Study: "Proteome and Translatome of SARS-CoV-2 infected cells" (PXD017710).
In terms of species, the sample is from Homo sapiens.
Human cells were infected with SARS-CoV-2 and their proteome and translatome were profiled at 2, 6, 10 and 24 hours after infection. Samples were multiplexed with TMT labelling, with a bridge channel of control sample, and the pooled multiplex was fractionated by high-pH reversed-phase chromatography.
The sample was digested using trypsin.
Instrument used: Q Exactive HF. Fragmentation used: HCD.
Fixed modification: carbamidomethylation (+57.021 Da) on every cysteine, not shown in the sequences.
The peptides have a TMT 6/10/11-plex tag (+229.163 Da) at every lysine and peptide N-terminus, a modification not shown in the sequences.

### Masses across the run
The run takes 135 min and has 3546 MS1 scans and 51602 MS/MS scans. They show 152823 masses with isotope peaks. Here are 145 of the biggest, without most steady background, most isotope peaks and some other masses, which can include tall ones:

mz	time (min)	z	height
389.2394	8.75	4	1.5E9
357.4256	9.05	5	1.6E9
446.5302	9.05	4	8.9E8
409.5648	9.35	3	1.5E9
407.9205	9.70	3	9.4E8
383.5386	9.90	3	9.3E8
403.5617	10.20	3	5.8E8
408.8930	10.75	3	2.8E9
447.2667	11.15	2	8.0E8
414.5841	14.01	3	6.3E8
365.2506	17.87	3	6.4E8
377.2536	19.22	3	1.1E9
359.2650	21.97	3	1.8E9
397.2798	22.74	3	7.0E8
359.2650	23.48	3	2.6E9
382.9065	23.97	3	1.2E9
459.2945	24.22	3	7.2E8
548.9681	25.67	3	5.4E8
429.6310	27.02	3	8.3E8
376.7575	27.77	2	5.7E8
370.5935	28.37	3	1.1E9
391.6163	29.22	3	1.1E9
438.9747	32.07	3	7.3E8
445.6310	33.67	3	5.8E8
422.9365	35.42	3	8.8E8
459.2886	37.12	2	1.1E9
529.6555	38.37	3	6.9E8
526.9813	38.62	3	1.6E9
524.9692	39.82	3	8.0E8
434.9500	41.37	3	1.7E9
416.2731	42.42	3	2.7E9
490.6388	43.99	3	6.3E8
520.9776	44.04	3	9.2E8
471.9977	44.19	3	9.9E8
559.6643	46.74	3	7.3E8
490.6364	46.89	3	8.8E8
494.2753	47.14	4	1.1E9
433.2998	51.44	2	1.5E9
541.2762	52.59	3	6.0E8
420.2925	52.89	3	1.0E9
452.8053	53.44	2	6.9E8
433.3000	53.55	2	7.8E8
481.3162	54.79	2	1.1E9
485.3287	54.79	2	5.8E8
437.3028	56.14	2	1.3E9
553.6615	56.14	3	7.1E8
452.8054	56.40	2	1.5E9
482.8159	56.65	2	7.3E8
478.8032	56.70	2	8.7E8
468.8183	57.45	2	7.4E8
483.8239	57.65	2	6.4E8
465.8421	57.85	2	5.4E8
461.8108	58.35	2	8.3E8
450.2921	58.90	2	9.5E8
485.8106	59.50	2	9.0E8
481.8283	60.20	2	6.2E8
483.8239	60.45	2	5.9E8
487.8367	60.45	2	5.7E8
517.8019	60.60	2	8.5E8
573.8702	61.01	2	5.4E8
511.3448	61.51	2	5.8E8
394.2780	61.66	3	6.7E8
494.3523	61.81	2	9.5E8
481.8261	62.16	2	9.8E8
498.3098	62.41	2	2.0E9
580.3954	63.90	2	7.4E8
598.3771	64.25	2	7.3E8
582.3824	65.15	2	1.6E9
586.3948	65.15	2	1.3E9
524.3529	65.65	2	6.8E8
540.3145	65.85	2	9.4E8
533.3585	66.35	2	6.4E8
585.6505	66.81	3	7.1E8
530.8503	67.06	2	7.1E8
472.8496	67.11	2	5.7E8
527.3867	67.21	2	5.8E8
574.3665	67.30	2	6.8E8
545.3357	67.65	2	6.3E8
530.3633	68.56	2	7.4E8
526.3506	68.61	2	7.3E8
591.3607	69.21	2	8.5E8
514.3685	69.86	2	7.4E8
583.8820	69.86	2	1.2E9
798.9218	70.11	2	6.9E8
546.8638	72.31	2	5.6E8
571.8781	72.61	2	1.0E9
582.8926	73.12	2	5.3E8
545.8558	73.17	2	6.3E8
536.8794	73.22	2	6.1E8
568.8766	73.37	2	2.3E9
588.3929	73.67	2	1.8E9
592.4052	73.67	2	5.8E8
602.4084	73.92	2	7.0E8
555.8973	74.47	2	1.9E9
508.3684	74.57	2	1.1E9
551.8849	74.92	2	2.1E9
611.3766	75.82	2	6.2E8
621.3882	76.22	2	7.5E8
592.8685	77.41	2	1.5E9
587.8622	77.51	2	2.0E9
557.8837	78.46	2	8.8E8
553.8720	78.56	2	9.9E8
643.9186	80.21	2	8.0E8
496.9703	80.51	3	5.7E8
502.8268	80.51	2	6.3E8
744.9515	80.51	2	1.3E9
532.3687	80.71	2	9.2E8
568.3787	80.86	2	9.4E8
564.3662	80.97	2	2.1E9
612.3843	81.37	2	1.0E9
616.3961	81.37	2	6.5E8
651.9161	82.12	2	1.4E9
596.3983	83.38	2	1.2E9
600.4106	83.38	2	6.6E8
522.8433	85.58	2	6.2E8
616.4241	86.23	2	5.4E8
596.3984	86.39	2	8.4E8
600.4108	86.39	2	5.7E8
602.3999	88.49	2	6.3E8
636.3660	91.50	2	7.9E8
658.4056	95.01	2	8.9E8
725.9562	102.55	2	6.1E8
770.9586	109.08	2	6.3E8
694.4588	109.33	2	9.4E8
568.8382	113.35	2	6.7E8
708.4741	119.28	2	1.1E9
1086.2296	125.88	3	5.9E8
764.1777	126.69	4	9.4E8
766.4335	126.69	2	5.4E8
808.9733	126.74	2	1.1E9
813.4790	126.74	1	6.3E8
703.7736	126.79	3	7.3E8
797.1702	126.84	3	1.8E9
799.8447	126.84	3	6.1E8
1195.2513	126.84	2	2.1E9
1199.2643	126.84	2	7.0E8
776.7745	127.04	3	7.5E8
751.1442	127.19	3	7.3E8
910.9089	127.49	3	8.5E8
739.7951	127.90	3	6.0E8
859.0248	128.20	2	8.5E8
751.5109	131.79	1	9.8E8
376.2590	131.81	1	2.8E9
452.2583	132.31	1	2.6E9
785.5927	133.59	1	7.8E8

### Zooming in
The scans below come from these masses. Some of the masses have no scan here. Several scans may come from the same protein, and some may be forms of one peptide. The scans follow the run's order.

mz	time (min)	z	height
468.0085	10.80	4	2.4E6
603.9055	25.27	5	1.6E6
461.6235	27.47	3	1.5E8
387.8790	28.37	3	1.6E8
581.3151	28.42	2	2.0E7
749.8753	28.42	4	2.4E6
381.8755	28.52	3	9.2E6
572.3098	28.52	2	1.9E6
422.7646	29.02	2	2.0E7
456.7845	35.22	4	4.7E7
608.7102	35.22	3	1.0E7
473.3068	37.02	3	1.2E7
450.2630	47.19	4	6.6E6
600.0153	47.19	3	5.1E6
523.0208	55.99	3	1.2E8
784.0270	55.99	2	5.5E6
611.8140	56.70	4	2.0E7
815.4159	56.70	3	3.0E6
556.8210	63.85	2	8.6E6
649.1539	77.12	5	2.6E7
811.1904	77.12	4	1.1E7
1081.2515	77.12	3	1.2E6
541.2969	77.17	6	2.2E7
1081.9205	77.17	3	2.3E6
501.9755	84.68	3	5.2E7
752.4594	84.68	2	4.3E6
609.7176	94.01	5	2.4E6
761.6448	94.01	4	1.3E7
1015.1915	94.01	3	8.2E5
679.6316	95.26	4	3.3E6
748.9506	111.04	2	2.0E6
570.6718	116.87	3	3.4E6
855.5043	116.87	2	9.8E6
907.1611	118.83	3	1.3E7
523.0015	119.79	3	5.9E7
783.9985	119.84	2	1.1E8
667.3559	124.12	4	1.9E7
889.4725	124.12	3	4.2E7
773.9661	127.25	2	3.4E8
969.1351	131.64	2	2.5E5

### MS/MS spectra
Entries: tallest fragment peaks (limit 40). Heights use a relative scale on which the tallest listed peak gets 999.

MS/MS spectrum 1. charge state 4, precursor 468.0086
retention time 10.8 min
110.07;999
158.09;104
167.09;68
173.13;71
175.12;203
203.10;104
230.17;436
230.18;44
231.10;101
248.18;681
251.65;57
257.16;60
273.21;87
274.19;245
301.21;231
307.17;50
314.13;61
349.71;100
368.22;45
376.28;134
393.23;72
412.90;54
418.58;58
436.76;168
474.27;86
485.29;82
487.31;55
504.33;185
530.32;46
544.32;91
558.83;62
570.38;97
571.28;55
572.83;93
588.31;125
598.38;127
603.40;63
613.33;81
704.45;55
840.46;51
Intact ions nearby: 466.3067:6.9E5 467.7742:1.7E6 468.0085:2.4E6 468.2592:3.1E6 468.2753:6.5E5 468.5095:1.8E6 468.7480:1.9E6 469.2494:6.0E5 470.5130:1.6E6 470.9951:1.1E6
What each peak is: nothing assigned
Best match: none found

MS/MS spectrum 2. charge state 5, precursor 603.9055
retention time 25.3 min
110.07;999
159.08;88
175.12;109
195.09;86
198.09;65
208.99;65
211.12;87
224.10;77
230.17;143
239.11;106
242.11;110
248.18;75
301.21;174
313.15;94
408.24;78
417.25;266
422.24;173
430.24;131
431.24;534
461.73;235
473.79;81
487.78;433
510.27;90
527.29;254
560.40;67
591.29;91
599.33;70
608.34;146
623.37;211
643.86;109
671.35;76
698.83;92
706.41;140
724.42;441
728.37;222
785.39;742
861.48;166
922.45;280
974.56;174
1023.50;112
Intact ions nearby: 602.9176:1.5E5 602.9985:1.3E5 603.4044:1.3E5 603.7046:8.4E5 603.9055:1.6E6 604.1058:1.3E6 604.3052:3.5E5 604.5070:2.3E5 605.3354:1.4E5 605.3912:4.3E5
What each peak is:
y1 175.12
y4 430.24
y5 527.29
y7 671.35
y8 728.37
y9 785.39
y10 922.45
y10++ 461.73
y11 1023.50
y13++ 591.29
y16++ 698.83
b1 301.21
b4 623.37
b5 724.42
b6 861.48
b6++ 431.24
b7 974.56
b7++ 487.78
b10++ 608.34
b11++ 643.86
y5-NH3 510.27
b5-H2O 706.41
b6-H2O++ 422.24
b10-H2O++ 599.33
AS internal 159.08
HG internal 195.09
TH-CO internal 211.12
PSG-H2O internal 224.10
TH internal 239.11
PSG internal 242.11
PSGA internal 313.15
imm H 110.07
cleaved tag 230.17
Best match: APPQTHLPSGASSGTGSASATHGGGSPPGTR as its M+1 isotope
Match confidence: very strong, 99%
Source protein: Large proline-rich protein BAG6 (BAG6, P46379)

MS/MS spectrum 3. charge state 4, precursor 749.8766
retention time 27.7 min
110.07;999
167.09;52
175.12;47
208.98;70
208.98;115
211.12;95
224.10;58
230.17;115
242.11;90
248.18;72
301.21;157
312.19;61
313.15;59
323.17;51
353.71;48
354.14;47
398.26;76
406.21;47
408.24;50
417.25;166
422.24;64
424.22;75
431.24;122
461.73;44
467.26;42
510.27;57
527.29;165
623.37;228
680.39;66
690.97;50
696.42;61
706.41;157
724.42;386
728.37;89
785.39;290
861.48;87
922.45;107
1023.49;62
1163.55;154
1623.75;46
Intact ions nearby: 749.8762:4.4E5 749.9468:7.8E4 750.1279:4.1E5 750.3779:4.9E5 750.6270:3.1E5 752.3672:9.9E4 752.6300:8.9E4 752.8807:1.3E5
What each peak is:
y1 175.12
y5 527.29
y8 728.37
y9 785.39
y10 922.45
y10++ 461.73
y11 1023.49
y13 1163.55
y19 1623.75
b1 301.21
b2 398.26
b4 623.37
b5 724.42
b6 861.48
b6++ 431.24
y5-NH3 510.27
b5-H2O 706.41
b6-H2O++ 422.24
a5 696.42
PSG-H2O internal 224.10
PSG internal 242.11
PSGA internal 313.15
PPQ internal 323.17
PPQT internal 424.22
imm H 110.07
cleaved tag 230.17
Best match: APPQTHLPSGASSGTGSAS[-18.0106]ATHGGGSPPGTR
Match confidence: very weak, 35%
Runners-up: other (moderate, 65%)
Source protein: Large proline-rich protein BAG6 (BAG6, P46379), if the peptide is right

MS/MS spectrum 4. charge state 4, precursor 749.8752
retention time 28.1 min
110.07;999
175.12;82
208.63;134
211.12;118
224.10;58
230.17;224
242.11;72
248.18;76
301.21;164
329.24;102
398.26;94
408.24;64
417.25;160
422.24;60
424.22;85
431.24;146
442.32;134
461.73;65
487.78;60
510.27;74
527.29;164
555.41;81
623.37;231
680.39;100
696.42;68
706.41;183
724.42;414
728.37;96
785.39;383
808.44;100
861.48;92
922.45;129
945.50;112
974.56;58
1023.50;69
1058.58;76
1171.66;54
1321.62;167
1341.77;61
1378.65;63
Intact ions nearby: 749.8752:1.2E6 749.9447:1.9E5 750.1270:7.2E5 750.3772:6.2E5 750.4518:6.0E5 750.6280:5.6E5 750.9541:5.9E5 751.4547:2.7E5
What each peak is:
y1 175.12
y5 527.29
y8 728.37
y9 785.39
y10 922.45
y10++ 461.73
y11 1023.50
y15 1321.62
y16 1378.65
b1 301.21
b2 398.26
b4 623.37
b5 724.42
b6 861.48
b6++ 431.24
b7 974.56
b7++ 487.78
y5-NH3 510.27
b5-H2O 706.41
b6-H2O++ 422.24
a5 696.42
PSG-H2O internal 224.10
PSG internal 242.11
PPQT internal 424.22
imm H 110.07
cleaved tag 230.17
Best match: APPQTHLPSGASSGTGS[-18.0106]ASATHGGGSPPGTR
Match confidence: very weak, 15%
Runners-up: APPQTHLPSGASSGTGSAS[-18.0106]ATHGGGSPPGTR (very weak, 15%); other (moderate, 70%)
Same sequence; the site is what is uncertain.
Source protein: Large proline-rich protein BAG6 (BAG6, P46379), if the peptide is right

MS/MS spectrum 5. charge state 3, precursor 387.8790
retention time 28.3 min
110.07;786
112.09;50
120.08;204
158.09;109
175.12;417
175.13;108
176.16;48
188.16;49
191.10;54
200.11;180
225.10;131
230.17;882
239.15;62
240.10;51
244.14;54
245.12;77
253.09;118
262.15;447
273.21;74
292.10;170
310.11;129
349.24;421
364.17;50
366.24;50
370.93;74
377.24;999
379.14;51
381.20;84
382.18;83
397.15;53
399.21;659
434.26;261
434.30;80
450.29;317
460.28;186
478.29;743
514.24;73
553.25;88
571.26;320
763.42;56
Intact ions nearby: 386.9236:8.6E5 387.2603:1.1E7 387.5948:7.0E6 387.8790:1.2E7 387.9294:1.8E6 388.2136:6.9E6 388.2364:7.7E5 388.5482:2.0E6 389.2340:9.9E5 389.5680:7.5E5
What each peak is:
y1 175.12
y2 262.15
y3 399.21
y3++ 200.11
y4 514.24
y5 571.26
b1 377.24
b2 478.29
b5 763.42
y1-NH3 158.09
y2-H2O 244.14
y2-NH3 245.12
y3-H2O 381.20
y3-NH3 382.18
y3-H2O++ 191.10
y5-H2O 553.25
b2-H2O 460.28
a1 349.24
a2 450.29
HS internal 225.10
DH internal 253.09
GDH internal 310.11
GDHS internal 397.15
imm H 110.07
imm R-NH3 112.09
imm F 120.08
cleaved tag 230.17
Best match: FTIGDHSR
Match confidence: very strong, 99%
Source protein: WD repeat-containing protein 1 (WDR1, O75083)

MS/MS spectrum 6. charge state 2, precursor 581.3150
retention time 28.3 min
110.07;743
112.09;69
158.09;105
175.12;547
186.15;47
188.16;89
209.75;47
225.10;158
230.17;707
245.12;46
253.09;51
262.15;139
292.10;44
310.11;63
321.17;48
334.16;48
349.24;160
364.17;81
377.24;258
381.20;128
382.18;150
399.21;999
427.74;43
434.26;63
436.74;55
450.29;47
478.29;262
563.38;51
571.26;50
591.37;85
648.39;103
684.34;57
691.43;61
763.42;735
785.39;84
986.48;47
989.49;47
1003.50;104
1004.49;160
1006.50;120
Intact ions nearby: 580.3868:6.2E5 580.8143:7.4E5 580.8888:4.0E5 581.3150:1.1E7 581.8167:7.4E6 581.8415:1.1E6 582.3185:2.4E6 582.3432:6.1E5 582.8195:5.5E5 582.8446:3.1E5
The same neutral mass as scan 5, in a different charge state and at about the same time. Recurring here: scan 5's b1, b2, b5, y1, y2, y3 and y5.
What each peak is:
y1 175.12
y2 262.15
y3 399.21
y5 571.26
y6 684.34
y7 785.39
b1 377.24
b2 478.29
b3 591.37
b4 648.39
b5 763.42
y1-NH3 158.09
y2-NH3 245.12
y3-H2O 381.20
y3-NH3 382.18
y6-NH3++ 334.16
a1 349.24
a2 450.29
a3 563.38
HS internal 225.10
DH internal 253.09
GDH internal 310.11
imm H 110.07
imm R-NH3 112.09
cleaved tag 230.17
Best match: FTIGDHSR
Match confidence: very strong, 99%
Source protein: WD repeat-containing protein 1 (WDR1, O75083)

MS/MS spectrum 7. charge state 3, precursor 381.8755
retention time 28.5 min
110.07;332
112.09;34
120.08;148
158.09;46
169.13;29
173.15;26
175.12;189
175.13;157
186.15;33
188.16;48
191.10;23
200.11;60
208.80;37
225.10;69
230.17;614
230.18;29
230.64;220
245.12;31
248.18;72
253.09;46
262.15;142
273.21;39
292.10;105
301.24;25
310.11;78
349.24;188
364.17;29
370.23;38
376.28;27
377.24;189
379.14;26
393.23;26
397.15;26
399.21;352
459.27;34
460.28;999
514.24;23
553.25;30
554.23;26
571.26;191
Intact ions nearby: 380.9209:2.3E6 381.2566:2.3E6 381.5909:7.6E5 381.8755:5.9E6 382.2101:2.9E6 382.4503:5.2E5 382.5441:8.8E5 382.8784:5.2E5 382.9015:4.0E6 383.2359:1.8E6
Against scan 5, this peptide measures about 18.01 Da lighter. Shared peaks include that scan's b1, y1, y2, y3, y3++, y4 and y5. Shifted by that mass: scan 5's b2 to 460.28.
What each peak is:
y1 175.12
y2 262.15
y3 399.21
y3++ 200.11
y4 514.24
y5 571.26
b1 377.24
b2 460.28
y1-NH3 158.09
y2-NH3 245.12
y3-H2O++ 191.10
y5-H2O 553.25
y5-NH3 554.23
a1 349.24
HS internal 225.10
DH internal 253.09
GDH internal 310.11
GDHS internal 397.15
imm H 110.07
imm R-NH3 112.09
imm F 120.08
cleaved tag 230.17
Best match: FT[-18.0106]IGDHSR
Match confidence: strong, 90%
Source protein: WD repeat-containing protein 1 (WDR1, O75083)

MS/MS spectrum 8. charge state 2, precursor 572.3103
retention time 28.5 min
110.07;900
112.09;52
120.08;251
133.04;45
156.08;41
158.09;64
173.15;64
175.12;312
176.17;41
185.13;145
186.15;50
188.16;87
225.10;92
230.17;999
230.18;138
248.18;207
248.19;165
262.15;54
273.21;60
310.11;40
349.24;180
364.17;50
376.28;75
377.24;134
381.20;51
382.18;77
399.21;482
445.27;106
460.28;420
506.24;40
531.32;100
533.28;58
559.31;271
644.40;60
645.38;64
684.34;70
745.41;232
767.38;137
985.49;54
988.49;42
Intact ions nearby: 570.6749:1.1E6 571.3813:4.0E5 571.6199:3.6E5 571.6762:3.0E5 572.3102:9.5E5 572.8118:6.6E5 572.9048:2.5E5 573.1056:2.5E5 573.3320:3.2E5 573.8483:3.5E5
Same neutral mass as scan 7, at another charge and at about the same time. Recurring here: scan 7's b1, b2, y1, y2 and y3.
What each peak is:
y1 175.12
y2 262.15
y3 399.21
y6 684.34
y7 767.38
b1 377.24
b2 460.28
b5 745.41
y1-NH3 158.09
y3-H2O 381.20
y3-NH3 382.18
a1 349.24
HS internal 225.10
GDH internal 310.11
imm H 110.07
imm R-NH3 112.09
imm F 120.08
cleaved tag 230.17
Best match: FT[-18.0106]IGDHSR
Match confidence: strong, 90%
Source protein: WD repeat-containing protein 1 (WDR1, O75083)

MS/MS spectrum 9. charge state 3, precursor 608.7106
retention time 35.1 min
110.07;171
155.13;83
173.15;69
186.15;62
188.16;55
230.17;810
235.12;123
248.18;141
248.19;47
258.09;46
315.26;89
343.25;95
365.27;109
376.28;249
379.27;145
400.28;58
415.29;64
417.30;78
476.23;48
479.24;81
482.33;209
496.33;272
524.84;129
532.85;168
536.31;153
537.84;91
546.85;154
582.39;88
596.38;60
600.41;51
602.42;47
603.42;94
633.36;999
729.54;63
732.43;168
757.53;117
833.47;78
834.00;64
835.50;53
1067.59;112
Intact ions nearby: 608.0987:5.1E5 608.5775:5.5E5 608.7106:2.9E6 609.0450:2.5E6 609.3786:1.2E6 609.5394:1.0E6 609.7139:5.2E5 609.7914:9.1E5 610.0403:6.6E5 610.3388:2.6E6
What each peak is:
y1 376.28
y2 536.31
y3 633.36
y4 732.43
y5 833.47
y7 1067.59
b1 343.25
b2 400.28
b3 757.53
b3++ 379.27
b5++ 496.33
b6++ 546.85
b7++ 596.38
b6-H2O++ 537.84
a1 315.26
a3 729.54
PH internal 235.12
PC internal 258.09
GK internal 415.29
imm H 110.07
cleaved tag 230.17
Best match: IGKPHTVPCK
Match confidence: very strong, 99%
Source protein: Small ribosomal subunit protein uS5 (RPS2, P15880)

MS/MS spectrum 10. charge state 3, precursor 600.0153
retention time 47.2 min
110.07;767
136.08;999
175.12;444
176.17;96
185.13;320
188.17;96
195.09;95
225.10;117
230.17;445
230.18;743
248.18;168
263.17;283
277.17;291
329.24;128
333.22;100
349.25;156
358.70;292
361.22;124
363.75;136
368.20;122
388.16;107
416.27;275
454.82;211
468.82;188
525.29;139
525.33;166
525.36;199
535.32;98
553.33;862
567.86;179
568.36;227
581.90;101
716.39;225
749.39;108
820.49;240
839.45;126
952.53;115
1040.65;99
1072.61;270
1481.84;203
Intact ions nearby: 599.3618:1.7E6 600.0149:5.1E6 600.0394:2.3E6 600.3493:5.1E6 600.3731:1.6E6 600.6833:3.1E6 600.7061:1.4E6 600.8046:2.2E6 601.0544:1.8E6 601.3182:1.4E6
What each peak is:
y1 175.12
b1 329.24
b2 416.27
b3 553.33
b3++ 277.17
b4 716.39
b4++ 358.70
y4-NH3 525.29
y7-NH3 839.45
y8-NH3 952.53
b3-H2O 535.32
a3 525.33
SH internal 225.10
PNR internal 368.20
SHY internal 388.16
imm H 110.07
imm Y 136.08
cleaved tag 230.17
Best match: VSHYIINSLPNRR
Match confidence: strong, 90%
Source protein: Crk-like protein (CRKL, P46109)

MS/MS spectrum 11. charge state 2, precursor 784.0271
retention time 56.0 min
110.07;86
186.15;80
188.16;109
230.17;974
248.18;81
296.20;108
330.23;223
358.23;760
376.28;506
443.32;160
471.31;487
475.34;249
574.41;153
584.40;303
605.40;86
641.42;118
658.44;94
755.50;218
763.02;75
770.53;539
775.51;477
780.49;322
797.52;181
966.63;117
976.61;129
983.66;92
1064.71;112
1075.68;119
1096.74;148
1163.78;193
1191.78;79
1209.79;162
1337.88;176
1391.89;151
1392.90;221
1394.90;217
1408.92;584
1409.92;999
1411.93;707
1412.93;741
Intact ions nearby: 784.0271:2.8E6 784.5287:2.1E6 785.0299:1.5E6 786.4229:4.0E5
What each peak is:
y1 376.28
y2 475.34
y3 574.41
y5 770.53
y7 983.66
y8 1096.74
b1 358.23
b2 471.31
b3 584.40
b4 641.42
b5 797.52
b9 1191.78
y7-NH3 966.63
b5-NH3 780.49
b7-NH3 976.61
b8-NH3 1075.68
a1 330.23
a2 443.32
a9 1163.78
p-NH3++ 775.51
PVV internal 296.20
cleaved tag 230.17
Best match: QIIGRPVVVK
Match confidence: very strong, 99%
Source protein: U6 snRNA-associated Sm-like protein LSm6 (LSM6, P62312)

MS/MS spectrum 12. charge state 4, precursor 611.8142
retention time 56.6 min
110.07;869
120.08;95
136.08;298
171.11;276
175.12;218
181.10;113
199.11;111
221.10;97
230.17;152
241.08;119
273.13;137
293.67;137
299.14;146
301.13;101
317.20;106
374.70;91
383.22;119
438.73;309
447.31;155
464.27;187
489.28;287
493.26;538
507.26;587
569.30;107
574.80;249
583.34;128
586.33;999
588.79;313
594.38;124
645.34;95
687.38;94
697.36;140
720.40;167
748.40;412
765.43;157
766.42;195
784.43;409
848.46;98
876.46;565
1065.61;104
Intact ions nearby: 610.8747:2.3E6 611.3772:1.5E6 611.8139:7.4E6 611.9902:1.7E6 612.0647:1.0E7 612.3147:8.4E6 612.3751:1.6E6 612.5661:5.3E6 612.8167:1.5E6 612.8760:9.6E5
What each peak is:
y1 175.12
y4 489.28
y5 586.33
y5++ 293.67
y6 687.38
y7 784.43
b1 317.20
b2 464.27
b4 748.40
b4++ 374.70
b5 876.46
b5++ 438.73
b6++ 507.26
b7++ 588.79
b8++ 645.34
y5-NH3 569.30
y7-H2O 766.42
a3 583.34
a4 720.40
a5 848.46
LG internal 171.11
PT-H2O internal 181.10
PT internal 199.11
HY-CO internal 273.13
PSN internal 299.14
HY internal 301.13
imm H 110.07
imm F 120.08
imm Y 136.08
cleaved tag 230.17
Best match: SFFHQHYLGGQEPTPSNIR
Match confidence: very strong, 99%
Source protein: Large proline-rich protein BAG6 (BAG6, P46379)

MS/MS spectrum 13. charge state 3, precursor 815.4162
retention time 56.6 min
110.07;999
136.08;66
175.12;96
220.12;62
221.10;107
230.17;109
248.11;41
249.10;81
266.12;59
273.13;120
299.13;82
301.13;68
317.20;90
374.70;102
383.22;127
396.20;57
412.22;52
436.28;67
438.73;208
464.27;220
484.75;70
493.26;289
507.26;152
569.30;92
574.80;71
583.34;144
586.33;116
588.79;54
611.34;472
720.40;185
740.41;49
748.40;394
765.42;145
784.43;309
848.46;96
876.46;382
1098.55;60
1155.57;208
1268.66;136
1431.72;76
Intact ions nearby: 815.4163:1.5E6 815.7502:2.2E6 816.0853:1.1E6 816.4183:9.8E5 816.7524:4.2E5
Same neutral mass as scan 12, at another charge and at about the same time. Shared peaks include scan 12's b4++, b5, b5++, b6++, b7++, y1, y5 and y7.
What each peak is:
y1 175.12
y5 586.33
y7 784.43
y10 1098.55
y11 1155.57
y12 1268.66
y13 1431.72
b1 317.20
b2 464.27
b3 611.34
b4 748.40
b4++ 374.70
b5 876.46
b5++ 438.73
b6++ 507.26
b7++ 588.79
y5-NH3 569.30
a2 436.28
a3 583.34
a4 720.40
a5 848.46
HQ internal 266.12
HY-CO internal 273.13
PSN internal 299.13
HY internal 301.13
PSNI internal 412.22
imm H 110.07
imm Y 136.08
cleaved tag 230.17
Best match: SFFHQHYLGGQEPTPSNIR
Match confidence: very strong, 99%
Source protein: Large proline-rich protein BAG6 (BAG6, P46379)

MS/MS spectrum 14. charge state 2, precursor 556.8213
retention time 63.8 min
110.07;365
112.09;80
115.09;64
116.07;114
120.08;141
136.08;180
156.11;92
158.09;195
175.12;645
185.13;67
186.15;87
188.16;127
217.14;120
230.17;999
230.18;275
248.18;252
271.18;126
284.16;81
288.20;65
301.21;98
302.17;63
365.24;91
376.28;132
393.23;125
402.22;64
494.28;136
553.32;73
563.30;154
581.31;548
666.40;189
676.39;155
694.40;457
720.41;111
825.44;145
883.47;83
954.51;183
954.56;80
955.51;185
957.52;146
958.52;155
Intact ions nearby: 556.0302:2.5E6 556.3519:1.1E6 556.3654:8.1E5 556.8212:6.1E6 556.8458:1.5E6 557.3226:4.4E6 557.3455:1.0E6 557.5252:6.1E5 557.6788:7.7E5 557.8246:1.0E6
What each peak is:
y1 175.12
y2 288.20
y6 720.41
b1 393.23
b2 494.28
b3 581.31
b4 694.40
b5 825.44
y1-NH3 158.09
y2-NH3 271.18
y3-NH3 402.22
b3-H2O 563.30
b4-H2O 676.39
a1 365.24
a3 553.32
a4 666.40
TSL-H2O internal 284.16
TSL internal 302.17
imm R-NH3 112.09
imm Y 136.08
cleaved tag 230.17
Best match: YTSLMLR
Match confidence: very strong, 99%
Source protein: WD repeat-containing protein 1 (WDR1, O75083)

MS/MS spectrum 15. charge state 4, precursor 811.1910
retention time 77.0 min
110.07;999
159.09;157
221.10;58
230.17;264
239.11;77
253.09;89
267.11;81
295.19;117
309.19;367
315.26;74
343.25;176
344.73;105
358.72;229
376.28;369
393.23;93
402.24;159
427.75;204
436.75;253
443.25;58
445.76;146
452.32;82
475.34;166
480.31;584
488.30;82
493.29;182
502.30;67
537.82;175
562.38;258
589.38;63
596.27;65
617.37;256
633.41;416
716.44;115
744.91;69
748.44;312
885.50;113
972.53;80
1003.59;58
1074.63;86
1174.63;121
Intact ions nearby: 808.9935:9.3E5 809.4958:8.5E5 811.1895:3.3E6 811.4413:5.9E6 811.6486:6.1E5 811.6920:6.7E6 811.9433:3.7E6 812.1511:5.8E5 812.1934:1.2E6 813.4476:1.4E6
What each peak is:
y1 376.28
y2 475.34
y3 562.38
y4 633.41
y5 748.44
y6 885.50
y6++ 443.25
y7 972.53
y9 1174.63
b1 343.25
b2 480.31
b3 617.37
b3++ 309.19
b4 716.44
b4++ 358.72
b5++ 402.24
b6++ 445.76
b7 1003.59
b7++ 502.30
b8 1074.63
b8++ 537.82
b11++ 744.91
b5-H2O++ 393.23
b6-H2O++ 436.75
b7-H2O++ 493.29
a1 315.26
a2 452.32
a3 589.38
HT-H2O internal 221.10
HT internal 239.11
HD internal 253.09
EH internal 267.11
imm H 110.07
imm W 159.09
cleaved tag 230.17
Best match: LHHVSSLAWLDEHTLVTTSHDASVK
Match confidence: very strong, 99%
Source protein: WD repeat-containing protein 1 (WDR1, O75083)

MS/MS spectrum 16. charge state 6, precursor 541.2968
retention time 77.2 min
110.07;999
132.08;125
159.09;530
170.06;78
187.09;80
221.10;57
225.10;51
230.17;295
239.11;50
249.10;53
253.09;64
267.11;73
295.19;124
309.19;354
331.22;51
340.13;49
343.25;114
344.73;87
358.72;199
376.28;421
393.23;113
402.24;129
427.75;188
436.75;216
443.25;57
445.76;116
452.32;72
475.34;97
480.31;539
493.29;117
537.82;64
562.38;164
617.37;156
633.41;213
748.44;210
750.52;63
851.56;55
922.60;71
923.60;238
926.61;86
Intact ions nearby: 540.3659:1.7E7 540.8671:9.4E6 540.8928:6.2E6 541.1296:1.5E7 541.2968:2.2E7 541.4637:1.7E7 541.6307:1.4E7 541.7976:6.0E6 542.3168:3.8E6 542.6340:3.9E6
What each peak is:
y1 376.28
y2 475.34
y3 562.38
y4 633.41
y5 748.44
y6++ 443.25
b1 343.25
b2 480.31
b3 617.37
b3++ 309.19
b4++ 358.72
b5++ 402.24
b6++ 445.76
b8++ 537.82
b5-H2O++ 393.23
b6-H2O++ 436.75
b7-H2O++ 493.29
a2 452.32
HT-H2O internal 221.10
SH internal 225.10
HT internal 239.11
EH-H2O internal 249.10
HD internal 253.09
EH internal 267.11
SHD internal 340.13
imm H 110.07
imm W 159.09
cleaved tag 230.17
Best match: LHHVSSLAWLDEHTLVTTSHDASVK as its M+1 isotope
Match confidence: very strong, 99%
Source protein: WD repeat-containing protein 1 (WDR1, O75083)

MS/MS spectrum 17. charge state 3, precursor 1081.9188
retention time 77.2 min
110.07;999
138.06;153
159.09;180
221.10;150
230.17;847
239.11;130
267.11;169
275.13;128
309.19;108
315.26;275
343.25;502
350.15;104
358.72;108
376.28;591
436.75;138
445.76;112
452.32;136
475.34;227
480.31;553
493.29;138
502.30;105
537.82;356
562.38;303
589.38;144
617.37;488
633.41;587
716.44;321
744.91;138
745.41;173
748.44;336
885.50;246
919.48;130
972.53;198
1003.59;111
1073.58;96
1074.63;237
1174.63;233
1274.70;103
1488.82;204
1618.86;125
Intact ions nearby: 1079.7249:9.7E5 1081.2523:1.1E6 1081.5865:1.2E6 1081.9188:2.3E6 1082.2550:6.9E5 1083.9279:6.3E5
What each peak is:
y1 376.28
y2 475.34
y3 562.38
y4 633.41
y5 748.44
y6 885.50
y7 972.53
y8 1073.58
y9 1174.63
b1 343.25
b2 480.31
b3 617.37
b3++ 309.19
b4 716.44
b4++ 358.72
b6++ 445.76
b7 1003.59
b7++ 502.30
b8 1074.63
b8++ 537.82
b11 1488.82
b11++ 744.91
b6-H2O++ 436.75
b7-H2O++ 493.29
b14-H2O++ 919.48
a1 315.26
a2 452.32
a3 589.38
HT-H2O internal 221.10
HT internal 239.11
EH internal 267.11
HH internal 275.13
imm H 110.07
imm W 159.09
cleaved tag 230.17
b11++ iso1 745.41
Best match: LHHVSSLAWLDEHTLVTTSHDASVK as its M+2 isotope
Match confidence: very strong, 99%
Source protein: WD repeat-containing protein 1 (WDR1, O75083)

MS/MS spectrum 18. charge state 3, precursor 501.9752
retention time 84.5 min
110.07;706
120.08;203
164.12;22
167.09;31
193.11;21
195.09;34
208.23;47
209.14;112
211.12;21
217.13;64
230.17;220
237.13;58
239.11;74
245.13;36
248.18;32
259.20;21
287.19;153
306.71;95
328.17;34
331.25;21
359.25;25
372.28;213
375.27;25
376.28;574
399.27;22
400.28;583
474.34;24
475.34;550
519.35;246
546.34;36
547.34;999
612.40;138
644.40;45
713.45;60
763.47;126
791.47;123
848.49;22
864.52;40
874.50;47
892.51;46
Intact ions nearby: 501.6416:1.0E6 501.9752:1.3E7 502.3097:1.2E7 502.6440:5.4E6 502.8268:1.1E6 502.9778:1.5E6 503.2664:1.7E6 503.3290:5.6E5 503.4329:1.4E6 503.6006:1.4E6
What each peak is:
y1 376.28
y2 475.34
y3 612.40
y3++ 306.71
y4 713.45
b1 287.19
b2 400.28
b3 547.34
b4 644.40
b5 791.47
b6 892.51
y1-NH3 359.25
b6-H2O 874.50
a1 259.20
a2 372.28
a3 519.35
a5 763.47
a6 864.52
HV-CO internal 209.14
TH-CO internal 211.12
FP-CO internal 217.13
HV internal 237.13
TH internal 239.11
FP internal 245.13
imm H 110.07
imm F 120.08
cleaved tag 230.17
Best match: GLFPFTHVK
Match confidence: very strong, 99%
Source protein: Crk-like protein (CRKL, P46109)

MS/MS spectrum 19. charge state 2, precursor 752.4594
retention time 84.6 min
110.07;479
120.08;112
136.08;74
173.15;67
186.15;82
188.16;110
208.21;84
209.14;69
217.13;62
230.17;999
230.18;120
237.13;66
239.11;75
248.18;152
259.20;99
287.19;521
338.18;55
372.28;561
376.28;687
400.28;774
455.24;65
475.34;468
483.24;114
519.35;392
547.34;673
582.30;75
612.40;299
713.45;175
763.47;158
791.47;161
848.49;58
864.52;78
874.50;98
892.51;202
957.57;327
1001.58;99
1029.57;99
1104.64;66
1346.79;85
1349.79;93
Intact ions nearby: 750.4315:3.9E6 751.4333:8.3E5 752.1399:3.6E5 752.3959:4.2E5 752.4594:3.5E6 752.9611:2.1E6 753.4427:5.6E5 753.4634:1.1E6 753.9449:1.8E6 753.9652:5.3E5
Same neutral mass as scan 18, at another charge and at about the same time. The peaks in common include that scan's b2, b3, b5, b6, y1, y2, y3 and y4.
What each peak is:
y1 376.28
y2 475.34
y3 612.40
y4 713.45
y6 957.57
y7 1104.64
b1 287.19
b2 400.28
b3 547.34
b5 791.47
b6 892.51
b7 1029.57
b6-H2O 874.50
a1 259.20
a2 372.28
a3 519.35
a5 763.47
a6 864.52
a7 1001.58
HV-CO internal 209.14
HV internal 237.13
TH internal 239.11
THV internal 338.18
PFTH internal 483.24
PFTHV internal 582.30
imm H 110.07
imm F 120.08
cleaved tag 230.17
Best match: GLFPFTHVK
Match confidence: very strong, 99%
Source protein: Crk-like protein (CRKL, P46109)

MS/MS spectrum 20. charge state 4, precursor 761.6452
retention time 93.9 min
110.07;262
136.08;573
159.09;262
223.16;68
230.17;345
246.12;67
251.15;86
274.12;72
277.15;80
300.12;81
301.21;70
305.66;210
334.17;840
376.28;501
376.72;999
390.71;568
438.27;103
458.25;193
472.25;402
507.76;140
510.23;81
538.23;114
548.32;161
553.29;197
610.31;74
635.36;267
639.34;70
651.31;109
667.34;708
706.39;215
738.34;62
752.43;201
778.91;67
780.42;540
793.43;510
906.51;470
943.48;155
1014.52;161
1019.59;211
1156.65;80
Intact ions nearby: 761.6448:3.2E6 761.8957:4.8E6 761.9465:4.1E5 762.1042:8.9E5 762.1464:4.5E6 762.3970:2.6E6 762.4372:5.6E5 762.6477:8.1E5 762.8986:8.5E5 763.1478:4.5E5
What each peak is:
y1 376.28
y3 548.32
y4 635.36
y5 706.39
y6 793.43
y7 906.51
y8 1019.59
y9 1156.65
y13++ 778.91
b1 301.21
b2 438.27
b3 553.29
b3++ 277.15
b4 610.31
b4++ 305.66
b5 667.34
b5++ 334.17
b6 780.42
b6++ 390.71
b7 943.48
b7++ 472.25
b8 1014.52
b8++ 507.76
a5 639.34
a6 752.43
HL-CO internal 223.16
SW-CO internal 246.12
HL internal 251.15
SW internal 274.12
SPD internal 300.12
PDSTH internal 538.23
PDSTHL internal 651.31
imm H 110.07
imm Y 136.08
imm W 159.09
cleaved tag 230.17
Best match: AHDGGIYAISWSPDSTHLLSASGDK
Match confidence: very strong, 99%
Source protein: WD repeat-containing protein 1 (WDR1, O75083)

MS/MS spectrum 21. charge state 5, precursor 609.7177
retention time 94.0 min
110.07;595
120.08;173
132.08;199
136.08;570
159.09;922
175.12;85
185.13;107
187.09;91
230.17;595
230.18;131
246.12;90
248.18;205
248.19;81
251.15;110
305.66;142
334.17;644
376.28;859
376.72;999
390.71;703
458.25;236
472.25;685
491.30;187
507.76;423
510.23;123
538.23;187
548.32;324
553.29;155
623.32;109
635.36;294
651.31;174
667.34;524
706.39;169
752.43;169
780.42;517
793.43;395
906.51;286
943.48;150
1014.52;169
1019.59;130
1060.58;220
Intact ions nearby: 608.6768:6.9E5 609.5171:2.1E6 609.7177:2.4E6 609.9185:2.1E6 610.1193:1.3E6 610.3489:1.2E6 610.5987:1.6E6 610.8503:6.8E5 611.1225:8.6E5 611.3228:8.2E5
What each peak is:
y1 376.28
y2 491.30
y3 548.32
y4 635.36
y5 706.39
y6 793.43
y7 906.51
y8 1019.59
b3 553.29
b4++ 305.66
b5 667.34
b5++ 334.17
b6 780.42
b6++ 390.71
b7 943.48
b7++ 472.25
b8 1014.52
b8++ 507.76
a6 752.43
AI internal 185.13
HL internal 251.15
PDSTH internal 538.23
PDSTHL internal 651.31
imm H 110.07
imm Y 136.08
imm W 159.09
cleaved tag 230.17
Best match: AHDGGIYAISWSPDSTHLLSASGDK as its M+1 isotope
Match confidence: very strong, 99%
Source protein: WD repeat-containing protein 1 (WDR1, O75083)

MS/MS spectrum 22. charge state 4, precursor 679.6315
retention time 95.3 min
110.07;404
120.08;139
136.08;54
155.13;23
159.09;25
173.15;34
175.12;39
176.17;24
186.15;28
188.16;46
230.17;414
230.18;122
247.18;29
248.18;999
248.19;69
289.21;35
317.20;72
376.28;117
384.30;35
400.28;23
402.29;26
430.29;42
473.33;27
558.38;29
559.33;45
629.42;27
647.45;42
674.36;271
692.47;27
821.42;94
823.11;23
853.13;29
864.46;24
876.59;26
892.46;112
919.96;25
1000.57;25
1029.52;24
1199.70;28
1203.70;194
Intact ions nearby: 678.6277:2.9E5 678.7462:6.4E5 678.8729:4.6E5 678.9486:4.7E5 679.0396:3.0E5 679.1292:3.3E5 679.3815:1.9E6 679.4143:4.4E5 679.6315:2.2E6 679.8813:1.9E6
What each peak is: nothing assigned
Best match: not identified

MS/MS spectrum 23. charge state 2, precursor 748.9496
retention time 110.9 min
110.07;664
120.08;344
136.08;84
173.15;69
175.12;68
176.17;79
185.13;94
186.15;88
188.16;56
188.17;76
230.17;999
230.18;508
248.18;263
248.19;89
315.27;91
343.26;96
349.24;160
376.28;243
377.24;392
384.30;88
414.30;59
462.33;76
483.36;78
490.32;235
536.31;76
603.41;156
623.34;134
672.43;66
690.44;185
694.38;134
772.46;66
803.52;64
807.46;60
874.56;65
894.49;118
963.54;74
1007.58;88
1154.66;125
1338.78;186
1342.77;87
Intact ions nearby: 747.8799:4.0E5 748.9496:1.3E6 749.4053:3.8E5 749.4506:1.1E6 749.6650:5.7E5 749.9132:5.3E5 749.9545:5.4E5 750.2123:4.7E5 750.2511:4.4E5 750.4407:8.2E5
What each peak is:
y1 376.28
y2 536.31
y3 623.34
y4 694.38
y5 807.46
y6 894.49
y7 1007.58
b1 377.24
b2 490.32
b3 603.41
b4 690.44
b5 803.52
b6 874.56
b4-H2O 672.43
a1 349.24
a2 462.33
imm F 120.08
cleaved tag 230.17
Best match: FILSLASCK
Match confidence: very strong, 99%
Source protein: RNA cytidine acetyltransferase (NAT10, Q9H0A0)

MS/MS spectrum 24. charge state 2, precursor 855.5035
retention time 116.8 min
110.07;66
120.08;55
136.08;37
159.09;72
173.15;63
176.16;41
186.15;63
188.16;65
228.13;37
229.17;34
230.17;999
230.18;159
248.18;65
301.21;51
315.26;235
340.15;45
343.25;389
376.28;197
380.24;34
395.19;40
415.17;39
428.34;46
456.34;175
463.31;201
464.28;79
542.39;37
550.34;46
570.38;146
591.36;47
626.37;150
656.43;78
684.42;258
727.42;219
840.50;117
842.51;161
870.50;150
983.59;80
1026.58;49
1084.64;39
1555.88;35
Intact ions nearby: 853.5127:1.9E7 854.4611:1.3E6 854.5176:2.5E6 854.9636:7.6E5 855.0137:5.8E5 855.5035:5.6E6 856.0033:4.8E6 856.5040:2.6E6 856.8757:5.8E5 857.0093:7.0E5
What each peak is:
y1 376.28
y2 463.31
y3 626.37
y4 727.42
y5 840.50
y6 1026.58
b1 343.25
b2 456.34
b3 570.38
b4 684.42
b5 870.50
b6 983.59
b7 1084.64
a1 315.26
a2 428.34
a3 542.39
a4 656.43
a5 842.51
LN internal 228.13
NNW internal 415.17
imm Y 136.08
imm W 159.09
cleaved tag 230.17
Best match: LLNNWLTYSK
Match confidence: very strong, 99%
Source protein: Serine/threonine-protein phosphatase 1 regulatory subunit 10 (PPP1R10, Q96QC0)

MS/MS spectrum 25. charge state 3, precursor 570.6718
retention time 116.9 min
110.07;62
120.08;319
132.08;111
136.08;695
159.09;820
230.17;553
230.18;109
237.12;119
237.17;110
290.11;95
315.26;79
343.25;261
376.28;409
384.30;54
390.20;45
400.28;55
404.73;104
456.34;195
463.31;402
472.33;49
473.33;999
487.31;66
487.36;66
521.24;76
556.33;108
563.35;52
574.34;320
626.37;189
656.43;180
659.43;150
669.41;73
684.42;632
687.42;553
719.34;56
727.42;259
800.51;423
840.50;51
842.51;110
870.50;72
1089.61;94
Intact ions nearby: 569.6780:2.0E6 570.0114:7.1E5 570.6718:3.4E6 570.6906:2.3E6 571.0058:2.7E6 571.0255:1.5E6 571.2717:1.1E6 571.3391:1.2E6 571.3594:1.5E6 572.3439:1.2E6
The same neutral mass as scan 24, at another charge and at about the same time. The peaks in common include that scan's b2, b4, b5, y1, y2, y3, y4 and y5.
What each peak is:
y1 376.28
y2 463.31
y3 626.37
y4 727.42
y5 840.50
b1 343.25
b2 456.34
b4 684.42
b5 870.50
a1 315.26
a4 656.43
a5 842.51
imm Y 136.08
imm W 159.09
cleaved tag 230.17
Best match: LLNNWLTYSK
Match confidence: very strong, 99%
Source protein: Serine/threonine-protein phosphatase 1 regulatory subunit 10 (PPP1R10, Q96QC0)

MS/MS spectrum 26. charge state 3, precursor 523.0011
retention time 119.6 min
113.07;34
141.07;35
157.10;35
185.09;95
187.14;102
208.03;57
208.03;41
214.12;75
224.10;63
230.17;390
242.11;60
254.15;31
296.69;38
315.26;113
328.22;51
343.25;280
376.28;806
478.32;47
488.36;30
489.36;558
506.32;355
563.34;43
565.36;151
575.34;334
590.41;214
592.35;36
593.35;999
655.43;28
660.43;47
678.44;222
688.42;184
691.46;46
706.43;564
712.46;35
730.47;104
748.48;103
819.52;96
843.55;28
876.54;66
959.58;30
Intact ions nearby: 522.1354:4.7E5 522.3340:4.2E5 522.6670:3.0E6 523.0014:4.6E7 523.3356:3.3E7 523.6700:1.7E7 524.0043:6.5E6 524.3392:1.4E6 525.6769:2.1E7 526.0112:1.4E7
What each peak is:
y1 376.28
y2 489.36
y3 590.41
y4 691.46
y5 748.48
b1 343.25
b2 506.32
b3 593.35
b4 706.43
b5 819.52
b6 876.54
y5-H2O 730.47
y6-H2O 843.55
b3-H2O 575.34
b4-H2O 688.42
b7-H2O 959.58
a1 315.26
a2 478.32
a3 565.36
a4 678.44
cleaved tag 230.17
Best match: LYSILGTTLK
Match confidence: very strong, 99%
Source protein: WD repeat-containing protein 1 (WDR1, O75083)

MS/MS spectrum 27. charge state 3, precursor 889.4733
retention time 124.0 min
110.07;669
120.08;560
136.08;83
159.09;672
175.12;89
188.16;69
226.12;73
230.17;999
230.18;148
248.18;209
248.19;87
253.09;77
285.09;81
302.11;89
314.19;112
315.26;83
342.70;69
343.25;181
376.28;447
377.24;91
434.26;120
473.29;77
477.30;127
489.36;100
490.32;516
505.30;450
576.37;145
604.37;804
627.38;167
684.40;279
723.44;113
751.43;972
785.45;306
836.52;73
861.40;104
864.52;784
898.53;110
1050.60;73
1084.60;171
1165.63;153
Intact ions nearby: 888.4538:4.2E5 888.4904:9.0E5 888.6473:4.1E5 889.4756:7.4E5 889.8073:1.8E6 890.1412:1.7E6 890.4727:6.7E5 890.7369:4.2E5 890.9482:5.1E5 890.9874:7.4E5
What each peak is:
y1 376.28
y2 490.32
y3 627.38
y3++ 314.19
y4 684.40
y4++ 342.70
y5 785.45
y6 898.53
y8 1084.60
b1 377.24
b2 434.26
b3 505.30
b4 604.37
b5 751.43
b6 864.52
b7 1050.60
b8 1165.63
y2-NH3 473.29
a3 477.30
a4 576.37
a5 723.44
a6 836.52
WD internal 302.11
imm H 110.07
imm F 120.08
imm W 159.09
cleaved tag 230.17
Best match: FGAVFLWDSGSSVGEITGHNK
Match confidence: very strong, 99%
Source protein: WD repeat-containing protein 1 (WDR1, O75083)

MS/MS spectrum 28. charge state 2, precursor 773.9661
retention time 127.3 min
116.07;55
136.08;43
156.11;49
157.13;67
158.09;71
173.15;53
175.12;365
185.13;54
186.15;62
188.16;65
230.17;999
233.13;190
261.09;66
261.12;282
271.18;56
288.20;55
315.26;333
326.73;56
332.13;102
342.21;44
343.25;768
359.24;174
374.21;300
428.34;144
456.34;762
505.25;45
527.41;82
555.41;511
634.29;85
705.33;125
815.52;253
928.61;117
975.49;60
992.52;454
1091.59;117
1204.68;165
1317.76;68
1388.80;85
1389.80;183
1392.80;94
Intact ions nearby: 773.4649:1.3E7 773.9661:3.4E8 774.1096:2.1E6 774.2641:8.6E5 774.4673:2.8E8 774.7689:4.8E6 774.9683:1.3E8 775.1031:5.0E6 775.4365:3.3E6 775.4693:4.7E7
What each peak is:
y1 175.12
y2 288.20
y3 359.24
y8 992.52
y9 1091.59
y10 1204.68
b1 343.25
b2 456.34
b3 555.41
b5 815.52
b6 928.61
y1-NH3 158.09
y2-NH3 271.18
y3-NH3 342.21
y8-NH3 975.49
a1 315.26
a2 428.34
a3 527.41
AI-CO internal 157.13
AI internal 185.13
PY-CO internal 233.13
ME internal 261.09
PY internal 261.12
MEA internal 332.13
PYL internal 374.21
PYLM internal 505.25
PYLME internal 634.29
PYLMEA internal 705.33
imm Y 136.08
cleaved tag 230.17
Best match: LLVPYLMEAIR
Match confidence: very strong, 99%
Source protein: Hydroxyacyl-coenzyme A dehydrogenase, mitochondrial (HADH, Q16836)

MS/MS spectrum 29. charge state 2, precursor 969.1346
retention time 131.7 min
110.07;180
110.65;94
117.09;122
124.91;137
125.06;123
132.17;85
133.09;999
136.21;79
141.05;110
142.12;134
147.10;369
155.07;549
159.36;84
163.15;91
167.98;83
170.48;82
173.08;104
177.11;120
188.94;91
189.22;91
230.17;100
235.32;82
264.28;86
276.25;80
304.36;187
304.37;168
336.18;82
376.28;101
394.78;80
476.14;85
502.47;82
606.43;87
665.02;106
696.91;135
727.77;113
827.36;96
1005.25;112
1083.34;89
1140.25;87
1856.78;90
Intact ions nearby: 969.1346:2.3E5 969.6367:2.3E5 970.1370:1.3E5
What each peak is: nothing assigned
Best match: no reliable match

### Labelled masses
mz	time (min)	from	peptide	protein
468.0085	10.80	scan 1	unknown	-
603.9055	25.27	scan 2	APPQTHLPSGASSGTGSASATHGGGSPPGTR as its M+1 isotope	BAG6
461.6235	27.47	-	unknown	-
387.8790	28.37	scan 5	FTIGDHSR	WDR1
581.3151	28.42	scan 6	FTIGDHSR	WDR1
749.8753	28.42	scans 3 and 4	APPQTHLPSGASSGTGSAS[-18.0106]ATHGGGSPPGTR (only a guess)	BAG6, if the peptide is right
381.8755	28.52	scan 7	FT[-18.0106]IGDHSR	WDR1
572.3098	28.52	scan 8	FT[-18.0106]IGDHSR	WDR1
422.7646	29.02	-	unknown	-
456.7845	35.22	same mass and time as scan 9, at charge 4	IGKPHTVPCK	RPS2
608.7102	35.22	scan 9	IGKPHTVPCK	RPS2
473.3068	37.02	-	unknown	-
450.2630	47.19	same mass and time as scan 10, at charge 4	VSHYIINSLPNRR	CRKL
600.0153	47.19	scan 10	VSHYIINSLPNRR	CRKL
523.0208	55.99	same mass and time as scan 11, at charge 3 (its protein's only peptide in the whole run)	QIIGRPVVVK	LSM6 (rests on one peptide)
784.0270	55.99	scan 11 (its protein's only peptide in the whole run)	QIIGRPVVVK	LSM6 (rests on one peptide)
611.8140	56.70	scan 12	SFFHQHYLGGQEPTPSNIR	BAG6
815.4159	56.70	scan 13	SFFHQHYLGGQEPTPSNIR	BAG6
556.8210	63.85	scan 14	YTSLMLR	WDR1
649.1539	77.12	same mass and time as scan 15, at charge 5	LHHVSSLAWLDEHTLVTTSHDASVK	WDR1
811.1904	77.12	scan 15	LHHVSSLAWLDEHTLVTTSHDASVK	WDR1
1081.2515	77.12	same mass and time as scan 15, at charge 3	LHHVSSLAWLDEHTLVTTSHDASVK	WDR1
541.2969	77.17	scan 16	LHHVSSLAWLDEHTLVTTSHDASVK as its M+1 isotope	WDR1
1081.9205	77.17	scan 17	LHHVSSLAWLDEHTLVTTSHDASVK as its M+2 isotope	WDR1
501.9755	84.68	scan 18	GLFPFTHVK	CRKL
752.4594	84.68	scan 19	GLFPFTHVK	CRKL
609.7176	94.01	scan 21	AHDGGIYAISWSPDSTHLLSASGDK as its M+1 isotope	WDR1
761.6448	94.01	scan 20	AHDGGIYAISWSPDSTHLLSASGDK	WDR1
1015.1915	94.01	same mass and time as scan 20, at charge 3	AHDGGIYAISWSPDSTHLLSASGDK	WDR1
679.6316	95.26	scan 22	unknown	-
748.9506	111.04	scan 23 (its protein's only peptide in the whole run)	FILSLASCK	NAT10 (rests on one peptide)
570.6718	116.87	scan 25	LLNNWLTYSK	PPP1R10
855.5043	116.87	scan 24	LLNNWLTYSK	PPP1R10
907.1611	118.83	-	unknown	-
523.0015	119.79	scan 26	LYSILGTTLK	WDR1
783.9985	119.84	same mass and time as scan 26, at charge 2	LYSILGTTLK	WDR1
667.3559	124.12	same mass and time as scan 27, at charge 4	FGAVFLWDSGSSVGEITGHNK	WDR1
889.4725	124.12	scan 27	FGAVFLWDSGSSVGEITGHNK	WDR1
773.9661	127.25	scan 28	LLVPYLMEAIR	HADH
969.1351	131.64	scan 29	unknown	-

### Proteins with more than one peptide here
- Scans 2, 12 and 13: 2 peptides of Large proline-rich protein BAG6 (BAG6, P46379). These scans cover residues 88-118 and 787-805 of its 1132 residues. Scans 3 and 4 may belong here too.
- Scans 5, 6, 7, 8, 14, 15, 16, 17, 20, 21, 26 and 27: 6 peptides of WD repeat-containing protein 1 (WDR1, O75083). These scans cover residues 127-147, 183-190, 232-256, 390-396, 471-480 and 576-600 of its 606 residues.
- Scans 10, 18 and 19: 2 peptides of Crk-like protein (CRKL, P46109). These scans cover residues 58-70 and 284-292 of its 303 residues.